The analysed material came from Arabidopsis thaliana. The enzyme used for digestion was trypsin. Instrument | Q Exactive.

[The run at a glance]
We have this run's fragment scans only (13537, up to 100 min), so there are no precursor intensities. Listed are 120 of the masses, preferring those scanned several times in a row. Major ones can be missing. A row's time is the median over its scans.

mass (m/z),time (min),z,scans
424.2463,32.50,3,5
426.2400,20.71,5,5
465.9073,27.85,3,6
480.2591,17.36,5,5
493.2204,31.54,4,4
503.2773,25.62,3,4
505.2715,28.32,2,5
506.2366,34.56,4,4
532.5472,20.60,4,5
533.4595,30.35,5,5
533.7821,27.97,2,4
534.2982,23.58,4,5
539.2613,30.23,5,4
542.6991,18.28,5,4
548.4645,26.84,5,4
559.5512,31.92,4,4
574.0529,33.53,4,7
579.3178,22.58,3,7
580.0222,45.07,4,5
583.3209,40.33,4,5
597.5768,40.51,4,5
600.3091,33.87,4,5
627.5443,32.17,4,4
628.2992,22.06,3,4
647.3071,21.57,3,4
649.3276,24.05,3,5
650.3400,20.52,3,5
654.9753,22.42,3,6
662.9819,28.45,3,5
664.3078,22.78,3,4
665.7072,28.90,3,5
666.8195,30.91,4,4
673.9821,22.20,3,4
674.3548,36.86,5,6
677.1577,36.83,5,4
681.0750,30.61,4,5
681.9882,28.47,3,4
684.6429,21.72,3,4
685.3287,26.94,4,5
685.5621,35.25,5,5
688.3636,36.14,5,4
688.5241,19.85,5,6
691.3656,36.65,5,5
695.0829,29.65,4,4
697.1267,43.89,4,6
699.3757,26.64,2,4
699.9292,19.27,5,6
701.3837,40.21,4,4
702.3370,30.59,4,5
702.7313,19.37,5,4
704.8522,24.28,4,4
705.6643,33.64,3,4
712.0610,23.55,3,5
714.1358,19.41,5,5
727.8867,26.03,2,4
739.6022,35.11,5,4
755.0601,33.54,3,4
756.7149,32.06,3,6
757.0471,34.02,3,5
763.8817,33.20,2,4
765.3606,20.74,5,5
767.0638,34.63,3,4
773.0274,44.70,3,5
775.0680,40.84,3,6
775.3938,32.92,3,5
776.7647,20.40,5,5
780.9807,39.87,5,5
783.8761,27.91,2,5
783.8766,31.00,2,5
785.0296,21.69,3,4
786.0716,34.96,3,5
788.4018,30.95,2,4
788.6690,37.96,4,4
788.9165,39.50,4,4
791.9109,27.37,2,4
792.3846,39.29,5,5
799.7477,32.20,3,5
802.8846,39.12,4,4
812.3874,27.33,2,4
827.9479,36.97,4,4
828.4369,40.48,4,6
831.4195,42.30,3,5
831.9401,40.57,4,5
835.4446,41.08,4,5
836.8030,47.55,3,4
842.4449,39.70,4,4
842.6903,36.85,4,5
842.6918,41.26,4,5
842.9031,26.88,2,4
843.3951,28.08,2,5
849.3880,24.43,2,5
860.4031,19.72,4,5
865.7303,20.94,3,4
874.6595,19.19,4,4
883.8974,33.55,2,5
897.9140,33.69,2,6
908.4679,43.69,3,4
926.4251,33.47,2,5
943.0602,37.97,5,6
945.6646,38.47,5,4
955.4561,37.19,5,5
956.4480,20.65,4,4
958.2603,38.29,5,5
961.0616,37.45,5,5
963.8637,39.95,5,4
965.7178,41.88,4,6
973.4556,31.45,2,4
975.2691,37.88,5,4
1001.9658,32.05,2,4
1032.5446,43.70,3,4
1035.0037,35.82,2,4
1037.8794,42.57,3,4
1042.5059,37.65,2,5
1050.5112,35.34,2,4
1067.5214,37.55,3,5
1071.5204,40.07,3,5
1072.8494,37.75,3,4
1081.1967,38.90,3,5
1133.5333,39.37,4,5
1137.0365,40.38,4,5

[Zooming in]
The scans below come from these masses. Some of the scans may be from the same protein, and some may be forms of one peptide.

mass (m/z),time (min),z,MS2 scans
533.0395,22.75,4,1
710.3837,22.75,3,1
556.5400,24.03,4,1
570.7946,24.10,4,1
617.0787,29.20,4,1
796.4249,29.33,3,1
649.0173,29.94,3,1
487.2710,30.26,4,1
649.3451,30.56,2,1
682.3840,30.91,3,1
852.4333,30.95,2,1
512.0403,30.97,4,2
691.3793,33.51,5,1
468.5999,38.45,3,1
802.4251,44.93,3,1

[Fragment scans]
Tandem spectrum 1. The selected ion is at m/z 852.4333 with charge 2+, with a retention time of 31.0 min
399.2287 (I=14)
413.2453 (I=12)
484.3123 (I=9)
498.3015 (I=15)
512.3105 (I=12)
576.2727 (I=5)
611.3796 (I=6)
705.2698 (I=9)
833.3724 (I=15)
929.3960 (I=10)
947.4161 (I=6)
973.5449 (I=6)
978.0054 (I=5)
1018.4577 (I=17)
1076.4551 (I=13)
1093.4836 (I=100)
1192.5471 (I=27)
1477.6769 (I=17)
Peak assignments: 1093.4836: y10 | 1192.5471: y11 +V | 1477.6769: y14 +ADV | 413.2453: b4 | 512.3105: b5 +V | 611.3796: b6 +V | 1076.4551: y10-NH3 | 484.3123: a5 | 399.2287: int IADV
Shortlist:
  IIADVVPSEEFDKNAG	fairly confident, 90%
From: ATP-dependent Clp protease proteolytic subunit-related protein 3, chloroplastic (CLPR3, Q8L770)

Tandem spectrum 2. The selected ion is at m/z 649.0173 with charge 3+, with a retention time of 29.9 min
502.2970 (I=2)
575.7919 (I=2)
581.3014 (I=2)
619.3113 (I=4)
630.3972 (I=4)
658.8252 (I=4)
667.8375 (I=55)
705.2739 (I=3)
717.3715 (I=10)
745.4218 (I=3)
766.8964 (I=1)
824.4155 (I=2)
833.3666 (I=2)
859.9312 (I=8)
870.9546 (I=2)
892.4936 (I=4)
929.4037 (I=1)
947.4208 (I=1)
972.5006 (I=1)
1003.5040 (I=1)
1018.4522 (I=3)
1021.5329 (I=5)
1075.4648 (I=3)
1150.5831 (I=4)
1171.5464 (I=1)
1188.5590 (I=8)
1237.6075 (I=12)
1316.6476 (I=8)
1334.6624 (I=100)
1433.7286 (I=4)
Peak assignments: 502.2970: y5 | 630.3972: y6 +K | 745.4218: y7 +D | 892.4936: y8 +F | 1021.5329: y9 +E | 1150.5831: y10 +E | 575.7919: y10 2+ | 1237.6075: y11 +S | 619.3113: y11 2+ | 1334.6624: y12 +P | 667.8375: y12 2+ | 1433.7286: y13 +V | 717.3715: y13 2+ | 766.8964: y14 2+ +V | 824.4155: y15 2+ +D | 859.9312: y16 2+ +A | 1003.5040: y9-H2O | 1316.6476: y12-H2O | 658.8252: y12-H2O 2+ | 705.2739: int PSEEFD
Shortlist:
  IIADVVPSEEFDKNAGIK	confident, 99%
From: ATP-dependent Clp protease proteolytic subunit-related protein 3, chloroplastic (CLPR3, Q8L770)

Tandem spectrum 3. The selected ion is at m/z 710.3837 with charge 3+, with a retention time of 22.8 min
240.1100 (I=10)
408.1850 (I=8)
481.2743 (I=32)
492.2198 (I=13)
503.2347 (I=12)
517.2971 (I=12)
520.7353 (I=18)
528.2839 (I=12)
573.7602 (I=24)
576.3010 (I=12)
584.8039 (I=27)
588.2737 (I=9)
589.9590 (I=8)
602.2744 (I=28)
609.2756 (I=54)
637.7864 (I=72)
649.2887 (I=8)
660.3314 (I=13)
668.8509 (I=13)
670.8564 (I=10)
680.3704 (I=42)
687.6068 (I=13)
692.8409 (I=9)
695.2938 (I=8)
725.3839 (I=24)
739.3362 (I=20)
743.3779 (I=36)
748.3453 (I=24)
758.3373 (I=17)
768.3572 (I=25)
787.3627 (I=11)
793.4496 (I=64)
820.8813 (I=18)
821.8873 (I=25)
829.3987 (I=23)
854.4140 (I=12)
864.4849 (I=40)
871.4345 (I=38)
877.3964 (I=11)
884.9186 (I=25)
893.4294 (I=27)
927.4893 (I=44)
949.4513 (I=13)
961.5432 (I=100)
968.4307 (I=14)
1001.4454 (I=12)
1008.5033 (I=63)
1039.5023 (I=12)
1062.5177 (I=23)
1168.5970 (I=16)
Peak assignments: 517.2971: y5 | 680.3704: y6 +Y | 793.4496: y7 +L | 864.4849: y8 +A | 961.5432: y9 +P | 481.2743: y9 2+ | 927.4893: y16 2+ | 1168.5970: b9 | 584.8039: b9 2+ | 668.8509: b11 2+ +PA | 725.3839: b12 2+ +L | 576.3010: b9-NH3 2+ | 660.3314: b11-NH3 2+
Shortlist:
  FKKEKYETNPALYGELAK	fairly confident, 90%
From: Beta carbonic anhydrase 2, chloroplastic (BCA2, P42737) (or a close relative)

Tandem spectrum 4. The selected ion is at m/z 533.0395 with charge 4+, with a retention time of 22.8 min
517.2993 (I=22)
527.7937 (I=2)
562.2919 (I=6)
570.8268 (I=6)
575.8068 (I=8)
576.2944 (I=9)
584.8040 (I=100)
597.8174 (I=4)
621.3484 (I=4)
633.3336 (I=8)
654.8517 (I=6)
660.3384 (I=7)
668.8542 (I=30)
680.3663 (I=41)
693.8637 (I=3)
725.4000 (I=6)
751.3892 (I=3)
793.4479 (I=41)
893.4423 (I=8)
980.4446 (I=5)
The same neutral mass as scan 3, at another charge and at about the same time. The peaks in common include scan 3's b9 2+, b11 2+, b12 2+, y5, y6 and y7.
Peak assignments: 517.2993: y5 | 680.3663: y6 +Y | 793.4479: y7 +L | 527.7937: b8 2+ | 584.8040: b9 2+ +N | 633.3336: b10 2+ +P | 668.8542: b11 2+ +A | 725.4000: b12 2+ +L | 575.8068: b9-H2O 2+ | 576.2944: b9-NH3 2+ | 660.3384: b11-NH3 2+
Shortlist:
  FKKEKYETNPALYGELAK	fairly confident, 90%
From: Beta carbonic anhydrase 2, chloroplastic (BCA2, P42737) (or a close relative)

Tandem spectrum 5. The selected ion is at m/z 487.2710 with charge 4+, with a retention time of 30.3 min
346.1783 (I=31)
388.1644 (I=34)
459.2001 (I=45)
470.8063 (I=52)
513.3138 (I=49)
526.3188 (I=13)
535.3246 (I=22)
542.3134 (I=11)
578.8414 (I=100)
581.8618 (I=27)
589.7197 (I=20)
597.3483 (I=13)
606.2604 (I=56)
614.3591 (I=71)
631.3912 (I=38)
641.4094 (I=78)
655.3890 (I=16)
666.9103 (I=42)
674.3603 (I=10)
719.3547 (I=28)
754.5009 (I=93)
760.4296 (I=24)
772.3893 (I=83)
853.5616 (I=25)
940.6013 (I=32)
Peak assignments: 513.3138: y4 | 641.4094: y5 +K | 754.5009: y6 +I | 853.5616: y7 +V | 940.6013: y8 +S | 470.8063: y8 2+ | 535.3246: y9 2+ +E | 578.8414: y10 2+ +S | 614.3591: y11 2+ +A | 388.1644: b3 +SYH | 459.2001: b4 +A | 606.2604: b5 +F | 719.3547: b6 +L | 526.3188: y9-H2O 2+ | 772.3893: b7-H2O
Shortlist:
  SYHAFLASESVIKQIPR	confident, 99%
From: Large ribosomal subunit protein uL1y (RPL10AB, P59230)

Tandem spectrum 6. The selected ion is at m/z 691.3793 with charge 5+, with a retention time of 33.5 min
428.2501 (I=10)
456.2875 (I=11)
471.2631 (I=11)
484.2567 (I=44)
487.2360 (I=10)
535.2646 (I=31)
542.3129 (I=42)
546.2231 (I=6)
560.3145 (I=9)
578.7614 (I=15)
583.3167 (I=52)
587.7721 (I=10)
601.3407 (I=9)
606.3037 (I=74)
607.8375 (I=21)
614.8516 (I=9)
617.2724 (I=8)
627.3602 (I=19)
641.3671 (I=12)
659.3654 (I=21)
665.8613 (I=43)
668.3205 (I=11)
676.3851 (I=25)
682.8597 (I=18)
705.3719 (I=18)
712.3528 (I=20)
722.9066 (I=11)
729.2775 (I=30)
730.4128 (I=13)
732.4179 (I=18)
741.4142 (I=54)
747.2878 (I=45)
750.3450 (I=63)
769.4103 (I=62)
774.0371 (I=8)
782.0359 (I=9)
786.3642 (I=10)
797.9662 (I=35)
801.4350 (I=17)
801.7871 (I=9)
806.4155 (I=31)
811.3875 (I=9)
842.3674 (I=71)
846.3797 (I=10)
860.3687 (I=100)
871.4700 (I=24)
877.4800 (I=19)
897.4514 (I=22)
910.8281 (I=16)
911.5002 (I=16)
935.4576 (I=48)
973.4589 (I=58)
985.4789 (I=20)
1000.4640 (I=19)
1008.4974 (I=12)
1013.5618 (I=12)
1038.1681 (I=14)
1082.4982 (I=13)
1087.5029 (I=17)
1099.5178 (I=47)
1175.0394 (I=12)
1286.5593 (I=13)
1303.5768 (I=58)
Peak assignments: 535.2646: y4 | 606.3037: y5 +A | 705.3719: y6 +V | 806.4155: y7 +T | 935.4576: y8 +E | 428.2501: b4 | 627.3602: b11 2+ | 741.4142: b13 2+ +VE | 797.9662: b14 2+ +L | 471.2631: y4-CH4SO | 641.3671: y6-CH4SO | 732.4179: b13-H2O 2+
Shortlist:
  AKEVITNRDILVELLSKHTGNSVETVANVM[Oxidation]R	fairly confident, 90%
From: ATP-dependent Clp protease proteolytic subunit-related protein 3, chloroplastic (CLPR3, Q8L770)

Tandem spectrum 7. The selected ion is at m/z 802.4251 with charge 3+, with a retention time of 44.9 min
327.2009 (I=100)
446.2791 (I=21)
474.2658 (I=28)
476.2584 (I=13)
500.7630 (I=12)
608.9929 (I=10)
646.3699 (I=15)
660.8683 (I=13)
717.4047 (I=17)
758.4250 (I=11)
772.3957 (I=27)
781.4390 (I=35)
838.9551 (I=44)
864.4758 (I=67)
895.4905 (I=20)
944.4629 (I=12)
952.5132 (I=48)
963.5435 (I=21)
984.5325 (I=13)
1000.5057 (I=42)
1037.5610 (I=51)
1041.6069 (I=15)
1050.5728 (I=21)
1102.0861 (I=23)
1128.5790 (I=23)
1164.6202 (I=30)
Peak assignments: 476.2584: y4 | 646.3699: y6 +AV | 717.4047: y7 +A | 864.4758: y8 +F | 963.5435: y9 +V | 1050.5728: y10 +S | 1164.6202: y11 +N | 772.3957: b7 | 1000.5057: b9 +LD | 500.7630: b9 2+ | 1128.5790: b10 +Q
Shortlist:
  RTTEGLNLDQLNSVFAAVGFPR	fairly confident, 90%
From: GCN5-related N-acetyltransferase 1, chloroplastic (SNAT2, Q9C666)

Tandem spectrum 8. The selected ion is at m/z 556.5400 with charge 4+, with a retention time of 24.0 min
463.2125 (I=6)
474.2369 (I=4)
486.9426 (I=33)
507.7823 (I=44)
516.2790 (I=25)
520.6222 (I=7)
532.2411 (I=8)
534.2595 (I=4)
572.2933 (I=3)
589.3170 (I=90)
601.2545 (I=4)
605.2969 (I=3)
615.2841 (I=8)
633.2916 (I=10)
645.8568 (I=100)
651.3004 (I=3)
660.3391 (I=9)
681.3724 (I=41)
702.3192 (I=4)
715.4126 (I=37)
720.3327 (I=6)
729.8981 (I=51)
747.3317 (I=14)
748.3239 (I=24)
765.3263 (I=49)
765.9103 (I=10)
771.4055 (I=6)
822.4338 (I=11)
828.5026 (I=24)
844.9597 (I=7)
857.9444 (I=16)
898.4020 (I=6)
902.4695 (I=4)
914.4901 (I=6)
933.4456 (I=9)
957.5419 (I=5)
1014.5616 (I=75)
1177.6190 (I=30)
Peak assignments: 516.2790: y5 | 715.4126: y7 +AK | 828.5026: y8 +L | 957.5419: y9 +E | 1014.5616: y10 +G | 507.7823: y10 2+ | 1177.6190: y11 +Y | 589.3170: y11 2+ | 645.8568: y12 2+ +L | 681.3724: y13 2+ +A | 729.8981: y14 2+ +P | 486.9426: y14 3+ | 651.3004: b5 | 933.4456: b8 +NPA | 605.2969: b10 2+ +LY | 532.2411: b4-H2O | 633.2916: b5-H2O | 747.3317: b6-H2O | 748.3239: b6-NH3
Shortlist:
  EKYETNPALYGELAKGQSPK	confident, 99%
From: Beta carbonic anhydrase 2, chloroplastic (BCA2, P42737) (or a close relative)

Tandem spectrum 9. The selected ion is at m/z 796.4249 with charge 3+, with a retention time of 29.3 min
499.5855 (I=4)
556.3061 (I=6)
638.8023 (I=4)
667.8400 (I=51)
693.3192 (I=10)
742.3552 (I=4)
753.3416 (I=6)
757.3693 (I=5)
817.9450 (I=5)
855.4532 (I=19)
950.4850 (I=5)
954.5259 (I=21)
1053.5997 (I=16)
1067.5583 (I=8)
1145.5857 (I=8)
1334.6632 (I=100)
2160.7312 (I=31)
Peak assignments: 1334.6632: y12 | 667.8400: y12 2+ | 556.3061: b5 | 855.4532: b8 +IAD | 954.5259: b9 +V | 1053.5997: b10 +V
Shortlist:
  GQEKIIADVVPSEEFDKNAGIK	tentative, 60%
From: ATP-dependent Clp protease proteolytic subunit-related protein 3, chloroplastic (CLPR3, Q8L770), if the peptide is right

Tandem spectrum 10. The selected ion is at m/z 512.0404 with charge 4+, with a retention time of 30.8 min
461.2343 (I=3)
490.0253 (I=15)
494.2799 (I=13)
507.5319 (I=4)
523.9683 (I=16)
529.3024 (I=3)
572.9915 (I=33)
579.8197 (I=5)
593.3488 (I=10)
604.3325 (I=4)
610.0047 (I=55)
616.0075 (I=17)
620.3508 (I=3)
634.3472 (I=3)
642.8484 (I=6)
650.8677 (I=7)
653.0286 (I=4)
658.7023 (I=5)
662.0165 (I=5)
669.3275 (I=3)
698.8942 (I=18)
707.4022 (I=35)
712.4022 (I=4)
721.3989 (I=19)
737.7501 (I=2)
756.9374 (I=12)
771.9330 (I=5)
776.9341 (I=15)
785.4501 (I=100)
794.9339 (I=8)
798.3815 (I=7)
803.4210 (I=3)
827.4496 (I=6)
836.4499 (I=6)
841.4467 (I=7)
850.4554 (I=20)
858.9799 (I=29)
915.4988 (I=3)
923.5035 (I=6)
Peak assignments: 461.2343: y4 | 803.4210: y6 +WR | 593.3488: y9 2+ +RIL | 650.8677: y10 2+ +D | 707.4022: y11 2+ +I | 756.9374: y12 2+ +V | 785.4501: y13 2+ +G | 523.9683: y13 3+ | 858.9799: y14 2+ +F | 572.9915: y14 3+ | 923.5035: y15 2+ +E | 616.0075: y15 3+ | 658.7023: y16 3+ +K | 494.2799: y16 4+ | 698.8942: y11-NH3 2+ | 776.9341: y13-NH3 2+ | 507.5319: parent-H2O 4+
Shortlist:
  AKEFGVIDRILWRGQEK	confident, 99%
From: ATP-dependent Clp protease proteolytic subunit-related protein 3, chloroplastic (CLPR3, Q8L770)

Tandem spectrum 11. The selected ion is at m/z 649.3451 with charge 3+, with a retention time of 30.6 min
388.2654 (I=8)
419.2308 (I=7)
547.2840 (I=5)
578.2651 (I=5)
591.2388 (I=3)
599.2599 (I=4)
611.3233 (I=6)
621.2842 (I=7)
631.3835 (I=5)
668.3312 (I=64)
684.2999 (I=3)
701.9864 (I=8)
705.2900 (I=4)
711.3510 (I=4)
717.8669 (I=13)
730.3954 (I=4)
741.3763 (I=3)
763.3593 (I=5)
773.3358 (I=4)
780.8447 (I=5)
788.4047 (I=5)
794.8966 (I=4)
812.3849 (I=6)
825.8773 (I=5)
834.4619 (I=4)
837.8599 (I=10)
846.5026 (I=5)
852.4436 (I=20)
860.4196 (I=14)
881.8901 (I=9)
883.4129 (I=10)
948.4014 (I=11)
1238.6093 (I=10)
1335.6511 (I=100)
Against scan 2, the neutral mass is about 0.98 Da heavier. Moved by the same mass, divided by the ion's charge: that scan's y6 to 631.3835, y11 to 1238.6093, y12 to 1335.6511, y12 2+ to 668.3312, y13 2+ to 717.8669.
Peak assignments: 388.2654: y4 | 631.3835: y6 +KN[Deamidated] | 1238.6093: y11 | 1335.6511: y12 +P | 668.3312: y12 2+ | 717.8669: y13 2+ +V
Shortlist:
  IIADVVPSEEFDKN[Deamidated]AGIK	fairly confident, 85%
From: ATP-dependent Clp protease proteolytic subunit-related protein 3, chloroplastic (CLPR3, Q8L770)

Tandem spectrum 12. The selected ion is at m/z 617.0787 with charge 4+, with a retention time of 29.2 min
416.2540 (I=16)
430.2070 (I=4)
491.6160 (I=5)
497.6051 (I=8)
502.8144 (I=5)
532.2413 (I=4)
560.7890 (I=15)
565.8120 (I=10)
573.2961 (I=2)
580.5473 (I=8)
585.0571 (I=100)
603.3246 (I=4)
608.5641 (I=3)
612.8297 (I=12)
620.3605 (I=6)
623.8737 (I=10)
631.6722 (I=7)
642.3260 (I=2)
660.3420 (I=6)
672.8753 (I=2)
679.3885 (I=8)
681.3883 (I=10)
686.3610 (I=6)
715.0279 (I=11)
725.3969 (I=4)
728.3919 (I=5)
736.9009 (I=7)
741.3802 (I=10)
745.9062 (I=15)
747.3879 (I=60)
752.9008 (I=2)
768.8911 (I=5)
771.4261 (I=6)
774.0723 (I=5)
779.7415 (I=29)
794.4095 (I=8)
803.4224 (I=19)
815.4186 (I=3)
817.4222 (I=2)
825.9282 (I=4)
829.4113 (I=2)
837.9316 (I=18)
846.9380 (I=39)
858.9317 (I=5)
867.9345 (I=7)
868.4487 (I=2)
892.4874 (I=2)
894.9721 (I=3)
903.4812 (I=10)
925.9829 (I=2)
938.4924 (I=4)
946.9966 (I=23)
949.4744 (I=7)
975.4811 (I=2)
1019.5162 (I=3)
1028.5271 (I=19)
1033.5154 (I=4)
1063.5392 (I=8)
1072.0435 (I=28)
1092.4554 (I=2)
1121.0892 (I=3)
Peak assignments: 502.8144: y8 2+ | 623.8737: y10 2+ +LE | 416.2540: y10 3+ | 681.3883: y11 2+ +D | 745.9062: y12 2+ +E | 497.6051: y12 3+ | 803.4224: y13 2+ +D | 846.9380: y14 2+ +S | 903.4812: y15 2+ +I | 946.9966: y16 2+ +S | 631.6722: y16 3+ | 1028.5271: y17 2+ +Y | 1072.0435: y18 2+ +S | 715.0279: y18 3+ | 747.3879: y19 3+ +P | 560.7890: y19 4+ | 779.7415: y20 3+ +P | 573.2961: b5 | 660.3420: b6 +S | 975.4811: b9 +ISD | 672.8753: y11-NH3 2+ | 736.9009: y12-H2O 2+ | 794.4095: y13-H2O 2+ | 837.9316: y14-H2O 2+ | 894.9721: y15-NH3 2+ | 938.4924: y16-NH3 2+ | 1019.5162: y17-H2O 2+ | 1063.5392: y18-NH3 2+ | 642.3260: b6-H2O | 612.8297: parent-NH3 4+ | 430.2070: int ESRG | 532.2413: int PPSYS
Shortlist:
  KPPSYSISDEDLESRGFLLRR	confident, 99%
From: GCN5-related N-acetyltransferase 1, chloroplastic (SNAT2, Q9C666)

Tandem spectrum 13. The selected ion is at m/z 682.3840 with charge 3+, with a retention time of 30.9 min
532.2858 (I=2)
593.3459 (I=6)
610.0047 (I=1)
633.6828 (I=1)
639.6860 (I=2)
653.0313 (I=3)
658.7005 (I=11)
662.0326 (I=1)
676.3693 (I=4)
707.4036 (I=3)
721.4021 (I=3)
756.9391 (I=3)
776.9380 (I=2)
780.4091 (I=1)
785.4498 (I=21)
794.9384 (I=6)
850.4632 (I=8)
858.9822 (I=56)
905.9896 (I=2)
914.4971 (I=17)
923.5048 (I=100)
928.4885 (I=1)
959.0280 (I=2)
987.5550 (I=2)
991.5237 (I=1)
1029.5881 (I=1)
Same neutral mass as scan 10, at another charge and at about the same time. Shared peaks include that scan's y9 2+, y11 2+, y12 2+, y13 2+, y14 2+, y15 2+ and y16 3+.
Peak assignments: 1029.5881: y8 | 593.3459: y9 2+ +R | 707.4036: y11 2+ +ID | 756.9391: y12 2+ +V | 785.4498: y13 2+ +G | 858.9822: y14 2+ +F | 923.5048: y15 2+ +E | 987.5550: y16 2+ +K | 658.7005: y16 3+ | 776.9380: y13-NH3 2+ | 850.4632: y14-NH3 2+ | 914.4971: y15-H2O 2+
Shortlist:
  AKEFGVIDRILWRGQEK	confident, 99%
From: ATP-dependent Clp protease proteolytic subunit-related protein 3, chloroplastic (CLPR3, Q8L770)

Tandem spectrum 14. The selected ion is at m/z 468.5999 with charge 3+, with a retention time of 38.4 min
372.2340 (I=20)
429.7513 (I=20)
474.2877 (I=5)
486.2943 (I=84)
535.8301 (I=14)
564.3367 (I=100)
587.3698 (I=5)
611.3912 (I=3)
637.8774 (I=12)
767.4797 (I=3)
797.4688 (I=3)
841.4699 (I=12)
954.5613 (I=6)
Peak assignments: 474.2877: y3 +LWR | 587.3698: y4 +I | 372.2340: y5 2+ +R | 429.7513: y6 2+ +D | 486.2943: y7 2+ +I | 535.8301: y8 2+ +V | 564.3367: y9 2+ +G | 637.8774: y10 2+ +F | 841.4699: y6-NH3 | 954.5613: y7-NH3
Shortlist:
  EFGVIDRILWR	confident, 99%
From: ATP-dependent Clp protease proteolytic subunit-related protein 3, chloroplastic (CLPR3, Q8L770)

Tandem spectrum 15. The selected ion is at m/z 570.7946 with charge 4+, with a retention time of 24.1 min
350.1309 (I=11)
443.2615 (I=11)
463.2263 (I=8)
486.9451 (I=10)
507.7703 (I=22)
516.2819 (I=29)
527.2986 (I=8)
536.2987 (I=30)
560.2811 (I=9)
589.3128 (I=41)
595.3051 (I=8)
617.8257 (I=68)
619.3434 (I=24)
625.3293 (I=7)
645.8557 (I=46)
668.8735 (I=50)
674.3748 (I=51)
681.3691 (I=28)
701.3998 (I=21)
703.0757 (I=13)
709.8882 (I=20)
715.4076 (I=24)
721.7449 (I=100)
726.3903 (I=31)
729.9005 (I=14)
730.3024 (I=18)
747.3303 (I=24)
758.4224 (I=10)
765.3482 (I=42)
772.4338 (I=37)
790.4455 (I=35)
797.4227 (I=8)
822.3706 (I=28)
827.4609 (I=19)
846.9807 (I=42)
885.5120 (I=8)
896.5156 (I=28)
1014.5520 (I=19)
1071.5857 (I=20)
Against scan 8, the neutral mass is about 57.02 Da heavier. Recurring here: that scan's y5. Moved by the same mass, divided by the ion's charge: that scan's y7 to 772.4338, y8 to 885.5120, y9 to 1014.5520, y10 to 1071.5857, y10 2+ to 536.2987.
Peak assignments: 516.2819: y5 | 701.3998: y6 +K[Carbamidomethyl] | 772.4338: y7 +A | 885.5120: y8 +L | 443.2615: y8 2+ | 1014.5520: y9 +E | 1071.5857: y10 +G | 536.2987: y10 2+ | 617.8257: y11 2+ +Y | 674.3748: y12 2+ +L | 709.8882: y13 2+ +A | 758.4224: y14 2+ +P | 765.3482: b6 | 527.2986: y10-H2O 2+ | 747.3303: b6-H2O
Shortlist:
  EKYETNPALYGELAK[Carbamidomethyl]GQSPK	leaning, 70%
From: Beta carbonic anhydrase 2, chloroplastic (BCA2, P42737) (or a close relative), if the peptide is right

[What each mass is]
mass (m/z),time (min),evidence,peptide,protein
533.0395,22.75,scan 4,FKKEKYETNPALYGELAK,BCA2 (or a close relative)
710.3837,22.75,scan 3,FKKEKYETNPALYGELAK,BCA2 (or a close relative)
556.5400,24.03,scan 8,EKYETNPALYGELAKGQSPK,BCA2 (or a close relative)
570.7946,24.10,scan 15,EKYETNPALYGELAK[Carbamidomethyl]GQSPK (uncertain),"BCA2 (or a close relative), if the peptide is right"
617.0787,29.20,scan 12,KPPSYSISDEDLESRGFLLRR,SNAT2
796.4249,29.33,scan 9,GQEKIIADVVPSEEFDKNAGIK (uncertain),"CLPR3, if the peptide is right"
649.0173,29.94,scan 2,IIADVVPSEEFDKNAGIK,CLPR3
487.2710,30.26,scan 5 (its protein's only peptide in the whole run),SYHAFLASESVIKQIPR,RPL10AB (rests on one peptide)
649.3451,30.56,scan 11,IIADVVPSEEFDKN[Deamidated]AGIK,CLPR3
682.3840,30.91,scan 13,AKEFGVIDRILWRGQEK,CLPR3
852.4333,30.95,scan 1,IIADVVPSEEFDKNAG,CLPR3
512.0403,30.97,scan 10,AKEFGVIDRILWRGQEK,CLPR3
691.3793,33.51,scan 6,AKEVITNRDILVELLSKHTGNSVETVANVM[Oxidation]R,CLPR3
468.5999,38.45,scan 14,EFGVIDRILWR,CLPR3
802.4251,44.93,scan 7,RTTEGLNLDQLNSVFAAVGFPR,SNAT2

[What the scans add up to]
- Scans 1, 2, 6, 10, 11, 13 and 14: 5 peptides of ATP-dependent Clp protease proteolytic subunit-related protein 3, chloroplastic (CLPR3, Q8L770). These scans cover residues 253-283 and 293-327 of its 330 residues. Scan 9 may belong here too.
- Scans 3, 4 and 8: 2 peptides of Beta carbonic anhydrase 2, chloroplastic (BCA2, P42737). These scans cover residues 134-156 of its 331 residues. Each could also come from a close relative. Scan 15 may belong here too.
- Scans 7 and 12: 2 peptides of GCN5-related N-acetyltransferase 1, chloroplastic (SNAT2, Q9C666). These scans cover residues 42-83 of its 197 residues.